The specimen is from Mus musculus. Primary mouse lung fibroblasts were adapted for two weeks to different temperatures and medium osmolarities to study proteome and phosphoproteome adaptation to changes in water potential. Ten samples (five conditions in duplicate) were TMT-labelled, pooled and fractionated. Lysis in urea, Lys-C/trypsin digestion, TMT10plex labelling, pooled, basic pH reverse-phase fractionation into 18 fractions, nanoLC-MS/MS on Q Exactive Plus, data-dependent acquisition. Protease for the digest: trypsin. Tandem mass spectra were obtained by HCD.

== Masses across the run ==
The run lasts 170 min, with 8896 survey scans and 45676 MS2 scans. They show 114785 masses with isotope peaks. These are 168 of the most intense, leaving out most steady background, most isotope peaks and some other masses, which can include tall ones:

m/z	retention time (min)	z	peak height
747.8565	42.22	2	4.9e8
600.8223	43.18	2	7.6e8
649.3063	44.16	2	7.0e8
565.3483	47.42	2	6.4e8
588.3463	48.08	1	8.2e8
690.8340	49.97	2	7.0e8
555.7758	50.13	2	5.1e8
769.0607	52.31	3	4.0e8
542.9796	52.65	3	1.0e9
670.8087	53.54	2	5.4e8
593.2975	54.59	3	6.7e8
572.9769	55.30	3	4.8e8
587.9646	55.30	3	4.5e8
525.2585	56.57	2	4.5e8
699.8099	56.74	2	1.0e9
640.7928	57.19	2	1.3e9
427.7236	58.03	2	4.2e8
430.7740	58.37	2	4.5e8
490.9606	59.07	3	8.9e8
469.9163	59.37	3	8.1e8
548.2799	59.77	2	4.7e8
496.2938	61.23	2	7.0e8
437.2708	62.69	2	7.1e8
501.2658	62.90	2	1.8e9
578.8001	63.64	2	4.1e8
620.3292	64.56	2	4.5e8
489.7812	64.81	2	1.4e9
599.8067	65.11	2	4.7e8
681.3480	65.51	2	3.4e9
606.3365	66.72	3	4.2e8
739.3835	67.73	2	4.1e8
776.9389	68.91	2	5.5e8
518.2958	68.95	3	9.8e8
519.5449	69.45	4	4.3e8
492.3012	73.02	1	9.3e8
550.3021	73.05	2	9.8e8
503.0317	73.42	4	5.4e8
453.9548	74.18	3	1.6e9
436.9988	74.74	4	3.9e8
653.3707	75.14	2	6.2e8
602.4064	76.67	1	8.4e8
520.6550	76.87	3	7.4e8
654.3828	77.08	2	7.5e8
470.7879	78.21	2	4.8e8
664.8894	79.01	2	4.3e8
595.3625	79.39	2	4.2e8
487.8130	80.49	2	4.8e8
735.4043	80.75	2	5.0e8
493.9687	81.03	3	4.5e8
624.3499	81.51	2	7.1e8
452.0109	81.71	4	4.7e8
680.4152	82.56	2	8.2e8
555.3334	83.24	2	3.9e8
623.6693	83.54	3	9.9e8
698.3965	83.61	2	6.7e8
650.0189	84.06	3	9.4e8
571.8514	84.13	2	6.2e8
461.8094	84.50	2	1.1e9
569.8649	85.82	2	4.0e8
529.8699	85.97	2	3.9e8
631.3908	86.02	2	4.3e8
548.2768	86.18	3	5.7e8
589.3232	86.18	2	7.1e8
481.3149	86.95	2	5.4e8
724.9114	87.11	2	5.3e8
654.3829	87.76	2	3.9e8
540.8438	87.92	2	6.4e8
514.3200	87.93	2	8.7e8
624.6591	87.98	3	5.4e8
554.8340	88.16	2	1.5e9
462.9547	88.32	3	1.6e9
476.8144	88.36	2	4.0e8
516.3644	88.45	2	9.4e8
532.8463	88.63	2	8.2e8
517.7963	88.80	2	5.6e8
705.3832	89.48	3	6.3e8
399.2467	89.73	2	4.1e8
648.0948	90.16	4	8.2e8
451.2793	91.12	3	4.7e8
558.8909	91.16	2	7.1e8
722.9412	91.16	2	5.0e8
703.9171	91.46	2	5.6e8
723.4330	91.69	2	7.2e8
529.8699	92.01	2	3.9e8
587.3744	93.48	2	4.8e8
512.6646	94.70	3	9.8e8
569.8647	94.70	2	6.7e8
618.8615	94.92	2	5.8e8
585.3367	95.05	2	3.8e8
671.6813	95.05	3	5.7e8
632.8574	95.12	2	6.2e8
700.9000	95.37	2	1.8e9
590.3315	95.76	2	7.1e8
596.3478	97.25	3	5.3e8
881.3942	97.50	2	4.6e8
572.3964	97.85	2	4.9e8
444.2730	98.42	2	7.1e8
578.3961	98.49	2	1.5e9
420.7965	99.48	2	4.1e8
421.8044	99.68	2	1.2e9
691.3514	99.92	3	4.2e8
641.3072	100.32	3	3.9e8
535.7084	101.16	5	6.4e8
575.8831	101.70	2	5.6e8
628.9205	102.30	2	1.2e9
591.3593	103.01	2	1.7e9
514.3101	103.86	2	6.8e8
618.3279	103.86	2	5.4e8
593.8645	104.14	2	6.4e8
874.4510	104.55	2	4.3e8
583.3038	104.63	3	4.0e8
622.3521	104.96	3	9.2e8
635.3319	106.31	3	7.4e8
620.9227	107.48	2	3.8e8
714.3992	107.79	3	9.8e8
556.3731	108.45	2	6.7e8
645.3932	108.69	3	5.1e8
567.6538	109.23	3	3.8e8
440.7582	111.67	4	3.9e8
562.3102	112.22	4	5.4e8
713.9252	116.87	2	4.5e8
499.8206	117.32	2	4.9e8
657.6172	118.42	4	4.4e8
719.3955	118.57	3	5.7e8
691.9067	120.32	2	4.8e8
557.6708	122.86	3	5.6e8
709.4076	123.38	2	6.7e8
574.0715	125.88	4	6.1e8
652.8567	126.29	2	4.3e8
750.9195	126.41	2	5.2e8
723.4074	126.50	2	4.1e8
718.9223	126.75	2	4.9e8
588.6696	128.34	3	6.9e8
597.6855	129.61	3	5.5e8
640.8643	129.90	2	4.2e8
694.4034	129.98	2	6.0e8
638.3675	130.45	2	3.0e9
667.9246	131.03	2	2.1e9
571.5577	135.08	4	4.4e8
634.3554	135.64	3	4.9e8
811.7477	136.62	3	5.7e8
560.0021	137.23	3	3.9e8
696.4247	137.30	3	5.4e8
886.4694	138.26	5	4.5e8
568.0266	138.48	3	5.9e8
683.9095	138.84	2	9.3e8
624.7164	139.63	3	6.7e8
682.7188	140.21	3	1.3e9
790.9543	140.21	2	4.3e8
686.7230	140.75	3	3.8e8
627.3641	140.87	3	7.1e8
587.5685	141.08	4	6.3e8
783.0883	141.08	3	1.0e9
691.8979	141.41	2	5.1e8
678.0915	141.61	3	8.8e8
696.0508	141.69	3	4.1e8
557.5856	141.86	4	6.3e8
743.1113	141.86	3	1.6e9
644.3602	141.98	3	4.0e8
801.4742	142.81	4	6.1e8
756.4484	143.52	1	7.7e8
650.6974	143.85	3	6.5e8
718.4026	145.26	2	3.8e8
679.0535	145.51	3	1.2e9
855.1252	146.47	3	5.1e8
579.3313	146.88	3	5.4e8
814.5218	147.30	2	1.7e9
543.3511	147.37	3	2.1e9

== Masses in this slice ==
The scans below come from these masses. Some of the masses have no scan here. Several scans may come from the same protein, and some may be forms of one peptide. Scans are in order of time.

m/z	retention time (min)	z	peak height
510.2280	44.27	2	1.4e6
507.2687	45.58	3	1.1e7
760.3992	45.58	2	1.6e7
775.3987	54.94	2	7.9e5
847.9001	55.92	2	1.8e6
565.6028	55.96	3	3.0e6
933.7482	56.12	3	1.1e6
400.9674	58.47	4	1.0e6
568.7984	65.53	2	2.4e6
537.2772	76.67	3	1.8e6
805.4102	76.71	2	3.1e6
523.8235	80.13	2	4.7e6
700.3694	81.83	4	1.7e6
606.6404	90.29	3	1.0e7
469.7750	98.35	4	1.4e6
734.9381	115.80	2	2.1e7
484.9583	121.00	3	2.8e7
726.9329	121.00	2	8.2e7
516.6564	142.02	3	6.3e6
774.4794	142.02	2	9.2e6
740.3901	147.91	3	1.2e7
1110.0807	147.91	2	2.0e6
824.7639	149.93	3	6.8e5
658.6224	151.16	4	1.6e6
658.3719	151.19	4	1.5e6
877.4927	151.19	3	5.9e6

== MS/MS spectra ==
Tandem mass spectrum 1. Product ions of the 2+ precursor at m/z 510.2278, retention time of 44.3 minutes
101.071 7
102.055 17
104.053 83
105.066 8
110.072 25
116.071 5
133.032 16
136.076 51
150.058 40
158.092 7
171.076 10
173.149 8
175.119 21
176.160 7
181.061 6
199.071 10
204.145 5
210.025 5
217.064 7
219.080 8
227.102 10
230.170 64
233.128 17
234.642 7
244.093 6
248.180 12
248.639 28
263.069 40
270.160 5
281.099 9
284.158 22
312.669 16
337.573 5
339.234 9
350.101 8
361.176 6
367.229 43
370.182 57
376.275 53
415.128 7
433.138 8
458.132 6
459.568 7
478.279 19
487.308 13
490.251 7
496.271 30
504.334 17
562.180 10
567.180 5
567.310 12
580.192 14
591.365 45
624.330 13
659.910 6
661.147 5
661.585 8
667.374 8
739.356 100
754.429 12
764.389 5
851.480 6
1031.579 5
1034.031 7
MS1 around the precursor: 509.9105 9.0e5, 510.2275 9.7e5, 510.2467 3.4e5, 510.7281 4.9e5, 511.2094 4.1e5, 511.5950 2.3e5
Peptide: [TMT6plex]-HEAGDMM - secure
Source protein: Cathepsin B (Ctsb, P10605)
Fragment assignments:
739.356 b5
104.053 M immonium
230.170 tag ion
370.182 b5²⁺
367.229 b1
150.058 y1
496.271 b2
110.072 H immonium
102.055 E immonium
312.669 b4²⁺
624.330 b4
567.310 b3
281.099 y2
339.234 a1
361.176 b5-H2O²⁺
244.093 internal AGD

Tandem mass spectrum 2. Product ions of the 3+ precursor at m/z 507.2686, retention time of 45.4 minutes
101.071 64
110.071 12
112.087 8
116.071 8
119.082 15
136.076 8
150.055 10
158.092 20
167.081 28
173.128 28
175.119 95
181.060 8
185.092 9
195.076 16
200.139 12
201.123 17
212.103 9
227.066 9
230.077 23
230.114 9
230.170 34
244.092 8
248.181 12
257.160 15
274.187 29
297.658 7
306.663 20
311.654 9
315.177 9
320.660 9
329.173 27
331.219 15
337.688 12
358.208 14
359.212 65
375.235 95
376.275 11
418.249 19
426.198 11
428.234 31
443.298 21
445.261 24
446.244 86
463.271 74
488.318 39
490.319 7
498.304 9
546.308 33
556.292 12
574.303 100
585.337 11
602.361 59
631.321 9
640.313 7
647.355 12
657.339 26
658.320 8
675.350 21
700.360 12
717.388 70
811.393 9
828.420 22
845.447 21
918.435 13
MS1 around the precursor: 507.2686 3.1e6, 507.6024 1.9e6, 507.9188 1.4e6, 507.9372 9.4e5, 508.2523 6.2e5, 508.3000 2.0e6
Peptide: [TMT6plex]-ESQTQDNITVR - secure
Source protein: Regulator of nonsense transcripts 1 (Upf1, Q9EPU0)
Fragment assignments:
574.303 b3
375.235 y3
175.119 y1
446.244 b2
717.388 y6
359.212 b1
101.071 Q immonium
602.361 y5
488.318 y4
230.170 tag ion
546.308 a3
428.234 b2-H2O
274.187 y2
173.128 internal TV-CO
657.339 b4-H2O
230.077 internal DN
828.420 y7-NH3
675.350 b4
845.447 y7
158.092 y1-NH3
418.249 a2
201.123 internal TV
331.219 a1
257.160 y2-NH3
358.208 y3-NH3
918.435 b6
647.355 a4
700.360 y6-NH3
556.292 b3-H2O
585.337 y5-NH3
212.103 internal QT-H2O
230.114 internal QT
112.087 R-NH3 immonium
658.320 b4-NH3
244.092 internal QD

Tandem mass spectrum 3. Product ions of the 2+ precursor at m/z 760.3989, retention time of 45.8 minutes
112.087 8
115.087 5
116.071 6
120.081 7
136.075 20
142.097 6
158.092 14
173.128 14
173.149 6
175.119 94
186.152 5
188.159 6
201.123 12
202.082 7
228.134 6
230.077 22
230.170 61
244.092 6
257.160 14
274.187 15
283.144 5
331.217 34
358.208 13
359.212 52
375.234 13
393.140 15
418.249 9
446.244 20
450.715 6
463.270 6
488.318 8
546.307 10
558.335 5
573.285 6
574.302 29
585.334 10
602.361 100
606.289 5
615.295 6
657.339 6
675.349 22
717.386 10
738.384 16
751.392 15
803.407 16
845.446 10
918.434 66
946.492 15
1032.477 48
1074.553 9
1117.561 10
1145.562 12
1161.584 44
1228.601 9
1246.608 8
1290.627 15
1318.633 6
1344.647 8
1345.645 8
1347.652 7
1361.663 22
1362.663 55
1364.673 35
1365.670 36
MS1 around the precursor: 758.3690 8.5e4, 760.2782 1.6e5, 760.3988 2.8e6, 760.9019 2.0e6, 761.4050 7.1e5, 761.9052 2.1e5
The same neutral mass as scan 2, at another charge and at about the same time. The peaks in common include scan 2's b6, y1, y2, y3, y4, y5, y6 and y7.
Peptide: [TMT6plex]-ESQTQDNITVR - secure
Source protein: Regulator of nonsense transcripts 1 (Upf1, Q9EPU0)
Fragment assignments:
602.361 y5
175.119 y1
918.434 b6
230.170 tag ion
359.212 b1
1032.477 b7
1161.584 y10
331.217 a1
574.302 b3
230.077 internal DN
675.349 b4
446.244 b2
803.407 b5
274.187 y2
751.392 precursor-H2O²⁺
946.492 y8
173.128 internal TV-CO
257.160 y2-NH3
158.092 y1-NH3
358.208 y3-NH3
375.234 y3
1145.562 b8
201.123 internal TV
1117.561 a8
585.334 y5-NH3
845.446 y7
717.386 y6
546.307 a3
1228.601 b9-H2O
418.249 a2
1074.553 y9
1246.608 b9
488.318 y4
112.087 R-NH3 immonium
202.082 internal DN-CO
657.339 b4-H2O
244.092 internal QD
228.134 internal NI

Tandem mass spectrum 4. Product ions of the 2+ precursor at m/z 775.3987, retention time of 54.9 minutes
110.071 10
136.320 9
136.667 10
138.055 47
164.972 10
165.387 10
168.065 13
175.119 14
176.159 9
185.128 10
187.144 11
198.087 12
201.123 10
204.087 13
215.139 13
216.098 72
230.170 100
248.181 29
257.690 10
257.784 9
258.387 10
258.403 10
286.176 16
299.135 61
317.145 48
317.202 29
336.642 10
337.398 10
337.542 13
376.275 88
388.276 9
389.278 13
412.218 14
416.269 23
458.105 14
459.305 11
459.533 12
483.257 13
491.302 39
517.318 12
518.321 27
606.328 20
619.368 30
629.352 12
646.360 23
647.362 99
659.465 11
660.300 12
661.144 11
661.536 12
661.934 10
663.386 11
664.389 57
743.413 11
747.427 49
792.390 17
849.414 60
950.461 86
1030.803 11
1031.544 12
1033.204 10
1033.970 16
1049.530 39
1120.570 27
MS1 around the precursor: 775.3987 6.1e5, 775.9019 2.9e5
Peptide: TNTLAVTGGEDDK[TMT6plex] - secure
Source protein: Angio-associated migratory cell protein (Aamp, J3QN89)
Fragment assignments:
230.170 tag ion
376.275 y1
950.461 y7
216.098 b2
299.135 b3-H2O
849.414 y6
317.145 b3
1049.530 y8
491.302 y2
1120.570 y9
606.328 y3
792.390 y5
286.176 internal TLA
412.218 b4-H2O
483.257 b5-H2O
198.087 b2-H2O

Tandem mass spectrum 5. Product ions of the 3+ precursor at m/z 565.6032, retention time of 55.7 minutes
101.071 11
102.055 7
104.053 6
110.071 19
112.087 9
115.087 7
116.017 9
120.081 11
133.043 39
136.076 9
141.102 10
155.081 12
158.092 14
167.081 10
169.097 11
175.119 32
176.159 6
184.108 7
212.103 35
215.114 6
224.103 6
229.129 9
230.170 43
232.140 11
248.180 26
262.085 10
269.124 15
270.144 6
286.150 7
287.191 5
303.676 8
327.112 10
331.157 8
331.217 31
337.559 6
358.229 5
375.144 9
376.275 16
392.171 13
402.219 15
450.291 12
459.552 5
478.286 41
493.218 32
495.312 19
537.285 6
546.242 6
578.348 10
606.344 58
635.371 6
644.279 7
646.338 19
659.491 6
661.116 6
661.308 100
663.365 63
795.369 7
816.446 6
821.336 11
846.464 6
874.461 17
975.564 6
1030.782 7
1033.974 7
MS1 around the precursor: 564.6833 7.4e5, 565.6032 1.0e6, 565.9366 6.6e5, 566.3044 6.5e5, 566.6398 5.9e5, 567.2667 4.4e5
Peptide: [TMT6plex]-TFQGPNC[Carbamidomethyl]PATC[Carbamidomethyl]GR - secure
Source protein: Angio-associated migratory cell protein (Aamp, J3QN89)
Fragment assignments:
661.308 y6
663.365 b4
606.344 b3
230.170 tag ion
478.286 b2
133.043 C(cam) immonium
212.103 internal PN
493.218 y4
175.119 y1
331.217 b1
646.338 b4-NH3
874.461 b6
269.124 internal GPN
158.092 y1-NH3
392.171 y3
155.081 internal GP
450.291 a2
120.081 F immonium
169.097 internal PA
821.336 y7
101.071 Q immonium
232.140 y2
578.348 a3
141.102 internal PA-CO
262.085 internal TC[Carbamidomethyl]
112.087 R-NH3 immonium
375.144 y3-NH3
331.157 y6²⁺
184.108 internal PN-CO
644.279 y6-NH3
546.242 y5-H2O
270.144 internal PAT
635.371 a4
215.114 y2-NH3
846.464 a6

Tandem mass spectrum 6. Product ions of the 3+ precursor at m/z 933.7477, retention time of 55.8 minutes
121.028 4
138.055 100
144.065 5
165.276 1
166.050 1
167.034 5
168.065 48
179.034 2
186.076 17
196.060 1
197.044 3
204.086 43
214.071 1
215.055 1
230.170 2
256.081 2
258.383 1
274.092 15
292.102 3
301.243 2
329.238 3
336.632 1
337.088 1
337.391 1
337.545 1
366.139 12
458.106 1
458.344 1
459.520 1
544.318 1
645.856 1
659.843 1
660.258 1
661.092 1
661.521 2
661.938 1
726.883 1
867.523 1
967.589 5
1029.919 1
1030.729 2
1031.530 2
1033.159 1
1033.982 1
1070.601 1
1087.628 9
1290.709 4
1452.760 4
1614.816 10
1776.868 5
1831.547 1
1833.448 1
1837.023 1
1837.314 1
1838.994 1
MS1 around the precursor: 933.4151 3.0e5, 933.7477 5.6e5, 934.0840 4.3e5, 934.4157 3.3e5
Peptide: not identified

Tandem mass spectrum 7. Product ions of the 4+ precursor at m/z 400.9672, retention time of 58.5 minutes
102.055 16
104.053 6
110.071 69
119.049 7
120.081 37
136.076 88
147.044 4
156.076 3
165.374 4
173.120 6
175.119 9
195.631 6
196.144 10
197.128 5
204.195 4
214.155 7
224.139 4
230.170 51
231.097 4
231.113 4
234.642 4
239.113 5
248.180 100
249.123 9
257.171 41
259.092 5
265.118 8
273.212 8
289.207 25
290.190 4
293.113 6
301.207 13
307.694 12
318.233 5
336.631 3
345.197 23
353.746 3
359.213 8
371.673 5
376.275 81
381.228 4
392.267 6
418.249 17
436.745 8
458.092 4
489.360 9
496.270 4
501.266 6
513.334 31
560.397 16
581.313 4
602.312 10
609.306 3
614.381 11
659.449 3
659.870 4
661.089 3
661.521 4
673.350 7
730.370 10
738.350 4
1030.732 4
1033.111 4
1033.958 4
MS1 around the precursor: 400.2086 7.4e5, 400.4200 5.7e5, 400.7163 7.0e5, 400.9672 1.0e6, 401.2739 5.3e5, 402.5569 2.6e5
Peptide: [TMT6plex]-TSYEEFTHK[TMT6plex] with an M+1 precursor - secure
Source protein: Pre-mRNA-processing-splicing factor 8 (Prpf8, Q99PV0)
Fragment assignments:
136.076 Y immonium
376.275 y1
110.071 H immonium
230.170 tag ion
257.171 y2²⁺
120.081 F immonium
513.334 y2
418.249 b2
102.055 E immonium
307.694 y3²⁺
614.381 y3
249.123 internal FT
436.745 y5-H2O²⁺
265.118 internal YE-CO
293.113 internal YE
501.266 y6-H2O²⁺
259.092 internal EE
239.113 internal TH
231.113 internal FT-H2O
381.228 y4²⁺
581.313 b3
231.097 internal EE-CO

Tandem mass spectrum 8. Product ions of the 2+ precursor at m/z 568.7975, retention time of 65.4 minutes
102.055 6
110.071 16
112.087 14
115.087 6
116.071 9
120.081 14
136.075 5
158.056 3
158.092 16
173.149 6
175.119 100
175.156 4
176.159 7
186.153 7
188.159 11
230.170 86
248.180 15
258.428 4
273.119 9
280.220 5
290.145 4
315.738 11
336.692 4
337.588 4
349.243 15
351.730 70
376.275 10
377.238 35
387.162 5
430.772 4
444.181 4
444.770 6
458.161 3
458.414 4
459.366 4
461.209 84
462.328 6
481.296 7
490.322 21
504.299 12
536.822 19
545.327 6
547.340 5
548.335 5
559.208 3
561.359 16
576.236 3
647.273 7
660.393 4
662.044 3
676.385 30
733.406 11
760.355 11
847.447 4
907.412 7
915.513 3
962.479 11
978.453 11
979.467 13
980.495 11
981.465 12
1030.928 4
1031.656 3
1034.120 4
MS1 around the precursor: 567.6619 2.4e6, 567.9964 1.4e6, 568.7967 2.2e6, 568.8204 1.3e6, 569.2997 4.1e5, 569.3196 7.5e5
Peptide: [TMT6plex]-FLADGNDR - secure
Source protein: Protein unc-45 homolog B (Unc45b, Q8CGY6)
Fragment assignments:
175.119 y1
230.170 tag ion
461.209 y4
377.238 b1
676.385 b4
490.322 b2
561.359 b3
158.092 y1-NH3
349.243 a1
112.087 R-NH3 immonium
120.081 F immonium
760.355 y7
962.479 b7
733.406 b5
273.119 y2-NH3
647.273 y6
462.328 a2
387.162 y3-NH3
444.181 y4-NH3
290.145 y2
847.447 b6
576.236 y5
559.208 y5-NH3

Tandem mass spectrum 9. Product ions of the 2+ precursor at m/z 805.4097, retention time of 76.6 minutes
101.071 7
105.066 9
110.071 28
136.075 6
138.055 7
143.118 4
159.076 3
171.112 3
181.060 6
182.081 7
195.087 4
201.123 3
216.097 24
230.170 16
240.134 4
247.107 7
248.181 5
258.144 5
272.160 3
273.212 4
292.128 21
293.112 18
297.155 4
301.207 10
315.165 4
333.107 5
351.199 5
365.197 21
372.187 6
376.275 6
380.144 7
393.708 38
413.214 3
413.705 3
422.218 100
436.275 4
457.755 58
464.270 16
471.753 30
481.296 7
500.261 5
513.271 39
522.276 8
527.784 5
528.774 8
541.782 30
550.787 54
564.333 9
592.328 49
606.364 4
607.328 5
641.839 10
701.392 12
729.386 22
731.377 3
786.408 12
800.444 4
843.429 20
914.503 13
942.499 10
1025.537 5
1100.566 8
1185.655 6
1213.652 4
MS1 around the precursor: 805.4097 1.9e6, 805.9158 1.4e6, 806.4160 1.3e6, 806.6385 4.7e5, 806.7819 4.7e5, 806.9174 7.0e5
Peptide: [TMT6plex]-AYQHGGVTGLSQY - secure
Source protein: Regulator of nonsense transcripts 1 (Upf1, Q9EPU0)
Fragment assignments:
422.218 b6²⁺
550.787 b9²⁺
592.328 b3
513.271 b8-H2O²⁺
541.782 b9-H2O²⁺
471.753 b7²⁺
110.071 H immonium
216.097 internal SQ
729.386 b4
292.128 y2-H2O
843.429 b6
293.112 y2-NH3
230.170 tag ion
464.270 b2
914.503 a7
786.408 b5
701.392 a4
942.499 b7
301.207 b1
641.839 b11-H2O²⁺
564.333 a3
1100.566 b9
522.276 b8²⁺
101.071 Q immonium
182.081 y1
380.144 y3-NH3
1185.655 a10
136.075 Y immonium
258.144 internal GVT
607.328 b10²⁺
1025.537 b8-H2O
273.212 a1
436.275 a2
315.165 internal GGVT
143.118 internal GL-CO
240.134 internal GVT-H2O
195.087 internal HG
1213.652 b10
201.123 internal VT
413.214 b6-H2O²⁺
159.076 internal TG
413.705 b6-NH3²⁺
171.112 internal GL
272.160 internal TGL

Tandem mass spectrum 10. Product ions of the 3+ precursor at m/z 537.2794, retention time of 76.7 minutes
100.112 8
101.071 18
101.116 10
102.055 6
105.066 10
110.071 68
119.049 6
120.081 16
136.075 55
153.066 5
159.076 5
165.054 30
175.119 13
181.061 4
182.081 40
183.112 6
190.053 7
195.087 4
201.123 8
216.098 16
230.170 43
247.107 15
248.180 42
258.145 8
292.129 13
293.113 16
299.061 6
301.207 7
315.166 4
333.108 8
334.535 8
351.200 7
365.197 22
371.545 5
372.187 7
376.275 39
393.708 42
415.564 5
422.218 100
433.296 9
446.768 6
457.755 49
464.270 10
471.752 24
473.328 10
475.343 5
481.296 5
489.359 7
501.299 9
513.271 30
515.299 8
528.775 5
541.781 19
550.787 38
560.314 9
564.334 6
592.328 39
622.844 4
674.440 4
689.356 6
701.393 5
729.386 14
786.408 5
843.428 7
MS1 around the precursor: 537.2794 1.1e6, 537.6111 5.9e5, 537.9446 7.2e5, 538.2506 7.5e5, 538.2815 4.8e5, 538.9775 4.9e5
Same neutral mass as scan 9, in a different charge state and at about the same time. Shared peaks include that scan's b3, b4, b5, b6, b6²⁺, b7²⁺, b9²⁺ and y1.
Peptide: [TMT6plex]-AYQHGGVTGLSQY - probable
Source protein: Regulator of nonsense transcripts 1 (Upf1, Q9EPU0)
Fragment assignments:
422.218 b6²⁺
110.071 H immonium
136.075 Y immonium
230.170 tag ion
393.708 b5²⁺
182.081 y1
592.328 b3
550.787 b9²⁺
513.271 b8-H2O²⁺
471.752 b7²⁺
365.197 b4²⁺
541.781 b9-H2O²⁺
101.071 Q immonium
293.113 y2-NH3
216.098 internal SQ
729.386 b4
292.129 y2-H2O
464.270 b2
258.145 internal GVT
201.123 internal VT
843.428 b6
301.207 b1
183.112 internal VT-H2O
564.334 a3
701.393 a4
159.076 internal TG
786.408 b5
315.166 internal GGVT
195.087 internal HG

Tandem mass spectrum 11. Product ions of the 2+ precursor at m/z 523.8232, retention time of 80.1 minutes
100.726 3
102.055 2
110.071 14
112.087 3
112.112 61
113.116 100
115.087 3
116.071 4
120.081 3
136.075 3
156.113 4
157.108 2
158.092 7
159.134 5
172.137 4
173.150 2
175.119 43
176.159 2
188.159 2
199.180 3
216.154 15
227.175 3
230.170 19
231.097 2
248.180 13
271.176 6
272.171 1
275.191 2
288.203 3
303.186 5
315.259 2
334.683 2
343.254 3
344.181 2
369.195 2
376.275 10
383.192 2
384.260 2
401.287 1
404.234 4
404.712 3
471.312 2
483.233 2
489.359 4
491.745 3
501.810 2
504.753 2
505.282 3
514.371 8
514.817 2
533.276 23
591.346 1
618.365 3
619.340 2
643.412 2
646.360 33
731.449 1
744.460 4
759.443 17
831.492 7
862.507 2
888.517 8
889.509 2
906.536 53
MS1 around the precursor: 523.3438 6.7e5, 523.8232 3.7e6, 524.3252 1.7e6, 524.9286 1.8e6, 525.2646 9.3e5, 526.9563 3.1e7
Peptide: [TMT6plex]-SSELLIR - secure
Source protein: Histone H3mm18 (A0A8X6EH29)
Fragment assignments:
175.119 y1
646.360 b4
533.276 b3
230.170 tag ion
759.443 b5
514.371 y4
158.092 y1-NH3
271.176 y2-NH3
404.234 b2
618.365 a4
112.087 R-NH3 immonium
288.203 y2
505.282 a3
384.260 y3-NH3
514.817 precursor-H2O²⁺
643.412 y5
102.055 E immonium
157.108 y1-H2O
401.287 y3
731.449 a5

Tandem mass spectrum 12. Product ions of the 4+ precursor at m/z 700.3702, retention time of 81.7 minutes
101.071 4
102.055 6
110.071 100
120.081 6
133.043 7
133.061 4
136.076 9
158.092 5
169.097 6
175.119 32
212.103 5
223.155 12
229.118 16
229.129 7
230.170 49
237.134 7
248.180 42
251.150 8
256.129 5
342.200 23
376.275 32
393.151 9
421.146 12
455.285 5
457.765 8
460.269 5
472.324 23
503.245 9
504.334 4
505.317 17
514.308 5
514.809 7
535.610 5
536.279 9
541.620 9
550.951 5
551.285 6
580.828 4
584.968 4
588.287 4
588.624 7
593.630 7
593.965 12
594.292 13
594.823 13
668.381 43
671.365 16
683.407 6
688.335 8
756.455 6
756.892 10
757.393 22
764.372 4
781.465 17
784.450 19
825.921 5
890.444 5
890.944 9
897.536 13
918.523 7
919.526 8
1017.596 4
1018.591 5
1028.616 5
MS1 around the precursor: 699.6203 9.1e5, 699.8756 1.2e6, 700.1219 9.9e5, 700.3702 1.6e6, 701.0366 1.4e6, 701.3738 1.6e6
Peptide: [TMT6plex]-DRTQIAIC[Carbamidomethyl]PNN[Deamidated]HEVHIYEK[TMT6plex] with an M+2 precursor - uncertain; or [TMT6plex]-DRTQIAIC[Carbamidomethyl]PN[Deamidated]NHEVHIYEK[TMT6plex] with an M+2 precursor - uncertain
Source protein: Actin-related protein 2/3 complex subunit 1B (Arpc1b, Q9WV32)
Fragment assignments (top candidate):
110.071 H immonium
230.170 tag ion
668.381 y3
376.275 y1
757.393 b11²⁺
781.465 y4
505.317 y2
593.965 b13³⁺
756.892 y10²⁺
890.944 b13²⁺ isotope
136.076 Y immonium
251.150 b2²⁺
457.765 b6²⁺
919.526 y5 isotope
133.043 C(cam) immonium
918.523 y5
514.809 b7²⁺ isotope
551.285 b12³⁺ isotope
102.055 E immonium
514.308 b7²⁺
890.444 b13²⁺
550.951 b12³⁺
825.921 b12²⁺
1018.591 y6 isotope
101.071 Q immonium
1017.596 y6

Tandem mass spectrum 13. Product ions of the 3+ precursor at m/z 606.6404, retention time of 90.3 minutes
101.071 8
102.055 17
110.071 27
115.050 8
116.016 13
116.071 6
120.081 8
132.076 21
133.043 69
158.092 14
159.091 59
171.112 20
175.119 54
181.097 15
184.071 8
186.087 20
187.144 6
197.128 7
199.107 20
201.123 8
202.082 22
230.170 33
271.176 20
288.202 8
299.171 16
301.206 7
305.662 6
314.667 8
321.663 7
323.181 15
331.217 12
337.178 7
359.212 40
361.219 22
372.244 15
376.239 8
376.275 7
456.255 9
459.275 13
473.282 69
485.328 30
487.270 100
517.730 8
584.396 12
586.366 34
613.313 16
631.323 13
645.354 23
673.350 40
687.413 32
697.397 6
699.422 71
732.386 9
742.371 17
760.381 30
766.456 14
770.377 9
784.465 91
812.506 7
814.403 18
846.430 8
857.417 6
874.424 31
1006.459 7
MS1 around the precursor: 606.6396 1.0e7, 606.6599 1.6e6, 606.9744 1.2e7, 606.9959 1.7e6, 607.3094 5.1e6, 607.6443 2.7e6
Peptide: [TMT6plex]-EQWSNC[Carbamidomethyl]PTIGQIR - secure
Source protein: Cathepsin B (Ctsb, P10605)
Fragment assignments:
487.270 b2
784.465 y7
133.043 C(cam) immonium
473.282 y4
159.091 W immonium
175.119 y1
359.212 b1
673.350 b3
586.366 y5
230.170 tag ion
687.413 y6
874.424 b5
760.381 b4
645.354 a3
202.082 internal SN
186.087 internal GQ
271.176 y2-NH3
199.107 internal PT
171.112 internal IG
742.371 b4-H2O
102.055 E immonium
299.171 internal IGQ
181.097 internal PT-H2O
158.092 y1-NH3
766.456 y7-H2O
459.275 a2
331.217 a1
456.255 y4-NH3
732.386 a4
846.430 a5
101.071 Q immonium
184.071 internal SN-H2O
288.202 y2

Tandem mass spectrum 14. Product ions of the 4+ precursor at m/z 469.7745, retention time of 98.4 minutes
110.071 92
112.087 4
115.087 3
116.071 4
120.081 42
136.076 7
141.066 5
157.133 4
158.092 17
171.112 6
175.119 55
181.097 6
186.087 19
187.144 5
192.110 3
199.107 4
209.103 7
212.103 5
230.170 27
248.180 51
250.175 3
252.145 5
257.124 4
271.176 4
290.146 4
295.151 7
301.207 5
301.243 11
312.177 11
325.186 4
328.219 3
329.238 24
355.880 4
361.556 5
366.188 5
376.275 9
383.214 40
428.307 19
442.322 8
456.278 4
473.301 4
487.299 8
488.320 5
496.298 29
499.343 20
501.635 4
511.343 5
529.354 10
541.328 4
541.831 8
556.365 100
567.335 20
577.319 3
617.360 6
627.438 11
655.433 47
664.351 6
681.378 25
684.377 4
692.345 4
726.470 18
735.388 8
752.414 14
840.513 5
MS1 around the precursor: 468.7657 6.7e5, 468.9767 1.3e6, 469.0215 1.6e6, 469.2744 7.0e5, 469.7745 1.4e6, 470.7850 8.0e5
Peptide: no reliable match

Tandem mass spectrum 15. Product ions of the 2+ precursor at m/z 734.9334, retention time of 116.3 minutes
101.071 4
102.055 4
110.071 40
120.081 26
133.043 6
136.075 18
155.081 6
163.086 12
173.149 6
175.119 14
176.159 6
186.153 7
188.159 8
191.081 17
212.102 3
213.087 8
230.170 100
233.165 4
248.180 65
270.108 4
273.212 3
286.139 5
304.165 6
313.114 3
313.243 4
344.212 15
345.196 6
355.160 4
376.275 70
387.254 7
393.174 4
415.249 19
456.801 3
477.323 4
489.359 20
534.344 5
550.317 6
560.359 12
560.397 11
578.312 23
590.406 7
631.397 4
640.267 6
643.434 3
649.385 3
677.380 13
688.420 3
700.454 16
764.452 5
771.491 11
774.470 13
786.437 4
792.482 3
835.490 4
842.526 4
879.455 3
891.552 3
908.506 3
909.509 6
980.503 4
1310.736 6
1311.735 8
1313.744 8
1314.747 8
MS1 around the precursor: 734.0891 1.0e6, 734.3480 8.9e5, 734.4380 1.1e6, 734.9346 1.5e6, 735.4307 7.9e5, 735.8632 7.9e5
Peptide: [TMT6plex]-NAYVW[Oxidation]TLK[TMT6plex] - probable
Source protein: Actin-related protein 2/3 complex subunit 1B (Arpc1b, Q9WV32)
Fragment assignments:
230.170 tag ion
376.275 y1
578.312 b3
489.359 y2
415.249 b2
136.075 Y immonium
344.212 b1
774.470 y4-H2O
677.380 b4
387.254 a2
590.406 y3
550.317 a3
980.503 b6
649.385 a4
792.482 y4
891.552 y5
879.455 b5

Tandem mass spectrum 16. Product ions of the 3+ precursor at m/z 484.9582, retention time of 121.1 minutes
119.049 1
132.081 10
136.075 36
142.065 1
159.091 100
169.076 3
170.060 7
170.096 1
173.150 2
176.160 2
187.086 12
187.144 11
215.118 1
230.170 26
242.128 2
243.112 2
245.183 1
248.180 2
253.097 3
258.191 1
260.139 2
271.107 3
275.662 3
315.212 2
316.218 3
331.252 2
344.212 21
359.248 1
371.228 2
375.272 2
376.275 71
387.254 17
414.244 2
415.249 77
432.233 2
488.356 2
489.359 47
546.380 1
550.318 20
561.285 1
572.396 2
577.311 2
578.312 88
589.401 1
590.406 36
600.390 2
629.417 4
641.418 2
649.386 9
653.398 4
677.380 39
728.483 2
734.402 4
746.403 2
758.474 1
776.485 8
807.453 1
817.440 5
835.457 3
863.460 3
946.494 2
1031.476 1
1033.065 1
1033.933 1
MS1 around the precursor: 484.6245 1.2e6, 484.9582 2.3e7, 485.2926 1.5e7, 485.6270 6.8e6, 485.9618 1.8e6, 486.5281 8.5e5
Against scan 15, the neutral mass is about 16.00 Da lighter. Recurring here: that scan's b1, b2, b3, b4, y1, y2 and y3. Shifted by that mass: scan 15's b5 to 863.460, y4 to 776.485.
Peptide: [TMT6plex]-NAYVWTLK[TMT6plex] - secure
Source protein: Actin-related protein 2/3 complex subunit 1B (Arpc1b, Q9WV32)
Fragment assignments:
159.091 W immonium
578.312 b3
415.249 b2
376.275 y1
489.359 y2
677.380 b4
590.406 y3
136.075 Y immonium
230.170 tag ion
344.212 b1
550.318 a3
387.254 a2
649.386 a4
776.485 y4
316.218 a1
863.460 b5
572.396 y3-H2O
946.494 b6-H2O
359.248 y1-NH3
758.474 y4-H2O
245.183 y2²⁺
561.285 b3-NH3

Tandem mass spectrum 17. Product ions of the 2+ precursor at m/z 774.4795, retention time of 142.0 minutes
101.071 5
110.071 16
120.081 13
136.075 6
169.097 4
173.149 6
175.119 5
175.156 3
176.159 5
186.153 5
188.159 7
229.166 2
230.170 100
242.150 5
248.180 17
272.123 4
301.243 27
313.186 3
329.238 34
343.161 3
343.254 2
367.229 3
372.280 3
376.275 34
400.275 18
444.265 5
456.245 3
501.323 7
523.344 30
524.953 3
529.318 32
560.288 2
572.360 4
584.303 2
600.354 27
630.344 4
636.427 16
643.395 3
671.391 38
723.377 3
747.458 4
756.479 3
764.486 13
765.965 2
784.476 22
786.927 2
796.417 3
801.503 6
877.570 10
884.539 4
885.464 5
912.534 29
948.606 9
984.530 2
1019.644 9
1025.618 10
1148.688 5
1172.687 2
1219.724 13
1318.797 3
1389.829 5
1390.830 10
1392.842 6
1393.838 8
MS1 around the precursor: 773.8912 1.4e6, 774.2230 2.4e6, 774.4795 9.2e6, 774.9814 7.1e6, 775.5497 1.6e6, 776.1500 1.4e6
Peptide: [TMT6plex]-VAEAALQIFK[TMT6plex] - secure
Source protein: Sister chromatid cohesion protein PDS5 homolog B (Pds5b, Q4VA53)
Fragment assignments:
230.170 tag ion
671.391 b5
376.275 y1
329.238 b1
529.318 b3
523.344 y2
912.534 b7
600.354 b4
301.243 a1
784.476 b6
400.275 b2
636.427 y3
764.486 y4
120.081 F immonium
1219.724 y9
877.570 y5
1025.618 b8
1019.644 y7
948.606 y6
501.323 a3
101.071 Q immonium
242.150 internal LQ
1148.688 y8
747.458 y4-NH3
884.539 a7
272.123 internal AEA
572.360 a4
343.161 internal AEAA
372.280 a2
643.395 a5
756.479 a6
313.186 internal ALQ
1172.687 b9
765.965 precursor-NH3²⁺

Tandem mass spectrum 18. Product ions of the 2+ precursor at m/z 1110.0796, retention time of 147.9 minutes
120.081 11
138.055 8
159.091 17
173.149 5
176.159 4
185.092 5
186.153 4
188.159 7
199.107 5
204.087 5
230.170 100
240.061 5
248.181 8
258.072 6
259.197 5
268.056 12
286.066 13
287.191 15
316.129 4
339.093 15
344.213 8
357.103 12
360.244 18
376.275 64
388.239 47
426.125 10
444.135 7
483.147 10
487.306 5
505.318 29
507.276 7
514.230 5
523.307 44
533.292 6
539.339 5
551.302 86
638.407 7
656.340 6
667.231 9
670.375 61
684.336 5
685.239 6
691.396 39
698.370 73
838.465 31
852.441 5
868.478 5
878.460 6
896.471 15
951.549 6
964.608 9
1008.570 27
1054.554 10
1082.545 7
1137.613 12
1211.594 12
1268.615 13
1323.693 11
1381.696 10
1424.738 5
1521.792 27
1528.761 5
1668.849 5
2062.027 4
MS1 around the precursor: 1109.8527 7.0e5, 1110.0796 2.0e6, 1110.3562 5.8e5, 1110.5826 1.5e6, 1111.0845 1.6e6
Peptide: [TMT6plex]-GTYFPTWEGLFWEK[TMT6plex] - secure
Source protein: Pre-mRNA-processing-splicing factor 8 (Prpf8, Q99PV0)
Fragment assignments:
230.170 tag ion
551.302 b3
698.370 b4
376.275 y1
670.375 a4
388.239 b2
523.307 a3
691.396 y3
838.465 y4
505.318 y2
1521.792 y10
1008.570 y6
360.244 a2
159.091 W immonium
287.191 b1
896.471 b6
1268.615 b9
1137.613 y7
1211.594 b8
120.081 F immonium
1323.693 y8
1381.696 b10
1054.554 a7
1082.545 b7
533.292 b3-H2O
951.549 y5
878.460 b6-H2O
1528.761 b11
1424.738 y9
684.336 internal PTWEGL
514.230 internal PTWE
1668.849 y11
259.197 a1
199.107 internal PT
868.478 a6
487.306 y2-H2O
316.129 internal WE

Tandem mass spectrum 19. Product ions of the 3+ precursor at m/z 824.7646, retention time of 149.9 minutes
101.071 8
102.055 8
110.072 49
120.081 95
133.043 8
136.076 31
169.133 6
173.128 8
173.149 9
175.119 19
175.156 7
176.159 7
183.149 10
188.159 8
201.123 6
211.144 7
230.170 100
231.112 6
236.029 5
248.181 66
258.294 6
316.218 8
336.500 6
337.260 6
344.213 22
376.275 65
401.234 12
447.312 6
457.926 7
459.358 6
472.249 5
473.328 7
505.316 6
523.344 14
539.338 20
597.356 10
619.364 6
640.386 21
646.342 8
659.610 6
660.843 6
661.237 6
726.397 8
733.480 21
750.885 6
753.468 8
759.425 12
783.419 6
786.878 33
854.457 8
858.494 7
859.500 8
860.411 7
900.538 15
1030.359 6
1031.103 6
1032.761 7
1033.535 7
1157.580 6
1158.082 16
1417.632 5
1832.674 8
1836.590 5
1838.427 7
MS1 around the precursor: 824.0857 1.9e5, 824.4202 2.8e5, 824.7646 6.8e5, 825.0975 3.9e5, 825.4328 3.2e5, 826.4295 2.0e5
Peptide: [TMT6plex]-NGPVEGAFTVFSDFLTYK[TMT6plex] with a sodium ion in place of a proton (+21.982 Da) (unlocalised) - probable
Source protein: Cathepsin B (Ctsb, P10605)
Fragment assignments:
230.170 tag ion
120.081 F immonium
376.275 y1
136.076 Y immonium
344.213 b1
640.386 y3
539.338 y2
900.538 y5
401.234 b2
597.356 b4
854.457 b7
753.468 y4
726.397 b5
102.055 E immonium
316.218 a1
783.419 b6

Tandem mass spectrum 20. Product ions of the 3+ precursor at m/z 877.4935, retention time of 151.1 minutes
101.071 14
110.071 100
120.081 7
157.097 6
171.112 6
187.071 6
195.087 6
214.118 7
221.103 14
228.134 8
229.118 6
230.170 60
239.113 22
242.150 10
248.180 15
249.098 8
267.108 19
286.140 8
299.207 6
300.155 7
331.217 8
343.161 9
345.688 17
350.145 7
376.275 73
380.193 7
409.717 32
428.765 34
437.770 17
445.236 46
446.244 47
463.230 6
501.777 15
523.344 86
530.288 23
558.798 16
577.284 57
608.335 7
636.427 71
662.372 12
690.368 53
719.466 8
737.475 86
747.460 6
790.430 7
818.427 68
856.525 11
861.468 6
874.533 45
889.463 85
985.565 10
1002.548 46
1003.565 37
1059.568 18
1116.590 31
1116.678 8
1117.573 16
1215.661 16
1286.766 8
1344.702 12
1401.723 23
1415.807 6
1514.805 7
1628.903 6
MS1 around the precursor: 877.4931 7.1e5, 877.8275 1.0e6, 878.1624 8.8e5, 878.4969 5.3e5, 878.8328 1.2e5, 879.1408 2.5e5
Peptide: [TMT6plex]-TDMIQALGGVEGILEHTLFK[TMT6plex] - secure
Source protein: Pre-mRNA-processing-splicing factor 8 (Prpf8, Q99PV0)
Fragment assignments:
110.071 H immonium
737.475 y4
523.344 y2
889.463 b6
376.275 y1
636.427 y3
818.427 b5
230.170 tag ion
577.284 b3
690.368 b4
446.244 b2
1002.548 b7
874.533 y5
428.765 y5-H2O²⁺
1116.590 b9
1401.723 b12
239.113 internal HT
267.108 internal EH
1059.568 b8
437.770 y5²⁺
1215.661 b10
221.103 internal HT-H2O
101.071 Q immonium
662.372 a4
1344.702 b11
856.525 y5-H2O
985.565 y6-H2O
242.150 internal IQ
343.161 internal GGVE
1286.766 y9
286.140 internal GVE
719.466 y4-H2O
331.217 b1
249.098 internal EH-H2O
228.134 internal LGG
214.118 internal GGV
300.155 internal EGI
1514.805 b13
380.193 internal LEH
790.430 a5
120.081 F immonium
1415.807 y10
229.118 internal VE
157.097 internal GV
187.071 internal EG
861.468 a6
171.112 internal LG

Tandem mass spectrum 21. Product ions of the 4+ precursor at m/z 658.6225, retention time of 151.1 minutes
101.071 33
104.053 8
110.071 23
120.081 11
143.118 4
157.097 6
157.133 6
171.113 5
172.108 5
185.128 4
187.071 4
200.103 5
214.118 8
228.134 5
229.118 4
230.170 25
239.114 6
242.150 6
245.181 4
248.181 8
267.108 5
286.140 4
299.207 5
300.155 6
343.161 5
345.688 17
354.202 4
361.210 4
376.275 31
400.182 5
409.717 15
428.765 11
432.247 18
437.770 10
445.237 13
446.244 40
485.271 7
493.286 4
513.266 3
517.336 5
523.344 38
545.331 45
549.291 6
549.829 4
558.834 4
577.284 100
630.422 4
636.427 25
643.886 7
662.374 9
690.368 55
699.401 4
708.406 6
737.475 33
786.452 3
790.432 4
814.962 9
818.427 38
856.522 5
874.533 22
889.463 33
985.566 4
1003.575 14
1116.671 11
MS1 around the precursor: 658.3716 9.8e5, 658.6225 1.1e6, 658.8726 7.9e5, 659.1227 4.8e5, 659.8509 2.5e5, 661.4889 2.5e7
Peptide: [TMT6plex]-TDMIQALGGVEGILEHTLFK[TMT6plex] with an M+1 precursor - secure
Source protein: Pre-mRNA-processing-splicing factor 8 (Prpf8, Q99PV0)
Fragment assignments:
577.284 b3
690.368 b4
446.244 b2
818.427 b5
523.344 y2
101.071 Q immonium
737.475 y4
889.463 b6
376.275 y1
636.427 y3
230.170 tag ion
110.071 H immonium
874.533 y5
1003.575 y6
428.765 y5-H2O²⁺
120.081 F immonium
437.770 y5²⁺
814.962 y13²⁺
662.374 a4
104.053 M immonium
214.118 internal GGV
643.886 y9²⁺
708.406 y10²⁺
242.150 internal IQ
157.133 internal AL-CO
300.155 internal EGI
157.097 internal GV
239.114 internal HT
549.291 a3
856.522 y5-H2O
267.108 internal EH
171.113 internal LG
228.134 internal LGG
343.161 internal GGVE
172.108 internal QA-CO
200.103 internal QA
558.834 y7²⁺
187.071 internal EG
286.140 internal GVE
790.432 a5
699.401 y10-H2O²⁺
143.118 internal LG-CO
985.566 y6-H2O
229.118 internal VE
185.128 internal AL
493.286 y6-H2O²⁺
549.829 y7-H2O²⁺
786.452 y12²⁺

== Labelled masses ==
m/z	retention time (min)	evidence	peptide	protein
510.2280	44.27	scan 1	[TMT6plex]-HEAGDMM	Ctsb
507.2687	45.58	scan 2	[TMT6plex]-ESQTQDNITVR	Upf1
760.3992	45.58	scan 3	[TMT6plex]-ESQTQDNITVR	Upf1
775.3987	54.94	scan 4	TNTLAVTGGEDDK[TMT6plex]	Aamp
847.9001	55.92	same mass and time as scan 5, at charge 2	[TMT6plex]-TFQGPNC[Carbamidomethyl]PATC[Carbamidomethyl]GR	Aamp
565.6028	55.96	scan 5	[TMT6plex]-TFQGPNC[Carbamidomethyl]PATC[Carbamidomethyl]GR	Aamp
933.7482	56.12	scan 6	unlabelled	-
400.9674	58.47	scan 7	[TMT6plex]-TSYEEFTHK[TMT6plex] with an M+1 precursor	Prpf8
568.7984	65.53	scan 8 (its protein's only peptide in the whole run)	[TMT6plex]-FLADGNDR	Unc45b (rests on one peptide)
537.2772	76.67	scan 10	[TMT6plex]-AYQHGGVTGLSQY	Upf1
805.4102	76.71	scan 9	[TMT6plex]-AYQHGGVTGLSQY	Upf1
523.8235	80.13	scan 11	[TMT6plex]-SSELLIR	Histone H3mm18 (A0A8X6EH29)
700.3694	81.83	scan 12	[TMT6plex]-DRTQIAIC[Carbamidomethyl]PNN[Deamidated]HEVHIYEK[TMT6plex] with an M+2 precursor (uncertain)	Arpc1b
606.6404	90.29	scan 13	[TMT6plex]-EQWSNC[Carbamidomethyl]PTIGQIR	Ctsb
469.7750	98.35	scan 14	unlabelled	-
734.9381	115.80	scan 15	[TMT6plex]-NAYVW[Oxidation]TLK[TMT6plex]	Arpc1b
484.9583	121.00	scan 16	[TMT6plex]-NAYVWTLK[TMT6plex]	Arpc1b
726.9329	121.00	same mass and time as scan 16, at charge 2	[TMT6plex]-NAYVWTLK[TMT6plex]	Arpc1b
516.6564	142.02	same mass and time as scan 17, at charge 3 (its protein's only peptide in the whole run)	[TMT6plex]-VAEAALQIFK[TMT6plex]	Pds5b (rests on one peptide)
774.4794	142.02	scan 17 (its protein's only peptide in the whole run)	[TMT6plex]-VAEAALQIFK[TMT6plex]	Pds5b (rests on one peptide)
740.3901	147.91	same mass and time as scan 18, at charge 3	[TMT6plex]-GTYFPTWEGLFWEK[TMT6plex]	Prpf8
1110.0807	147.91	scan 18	[TMT6plex]-GTYFPTWEGLFWEK[TMT6plex]	Prpf8
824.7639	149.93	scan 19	[TMT6plex]-NGPVEGAFTVFSDFLTYK[TMT6plex] with a sodium ion in place of a proton (+21.982 Da) (unlocalised)	Ctsb
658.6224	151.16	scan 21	[TMT6plex]-TDMIQALGGVEGILEHTLFK[TMT6plex] with an M+1 precursor	Prpf8
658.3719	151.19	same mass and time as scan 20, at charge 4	[TMT6plex]-TDMIQALGGVEGILEHTLFK[TMT6plex]	Prpf8
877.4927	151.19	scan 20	[TMT6plex]-TDMIQALGGVEGILEHTLFK[TMT6plex]	Prpf8

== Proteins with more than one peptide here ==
- Scans 1, 13 and 19: 3 peptides of Cathepsin B (Ctsb, P10605). These scans cover residues 88-100, 246-263 and 269-275 of its 339 residues.
- Scans 2, 3, 9 and 10: 2 peptides of Regulator of nonsense transcripts 1 (Upf1, Q9EPU0). These scans cover residues 317-327 and 1112-1124 of its 1124 residues.
- Scans 4 and 5: 2 peptides of Angio-associated migratory cell protein (Aamp, J3QN89). These scans cover residues 105-117 and 212-224 of its 436 residues.
- Scans 7, 18, 20 and 21: 3 peptides of Pre-mRNA-processing-splicing factor 8 (Prpf8, Q99PV0). These scans cover residues 1202-1210 and 1472-1505 of its 2335 residues.
- Scans 12, 15 and 16: 2 peptides of Actin-related protein 2/3 complex subunit 1B (Arpc1b, Q9WV32). These scans cover residues 19-37 and 75-82 of its 372 residues.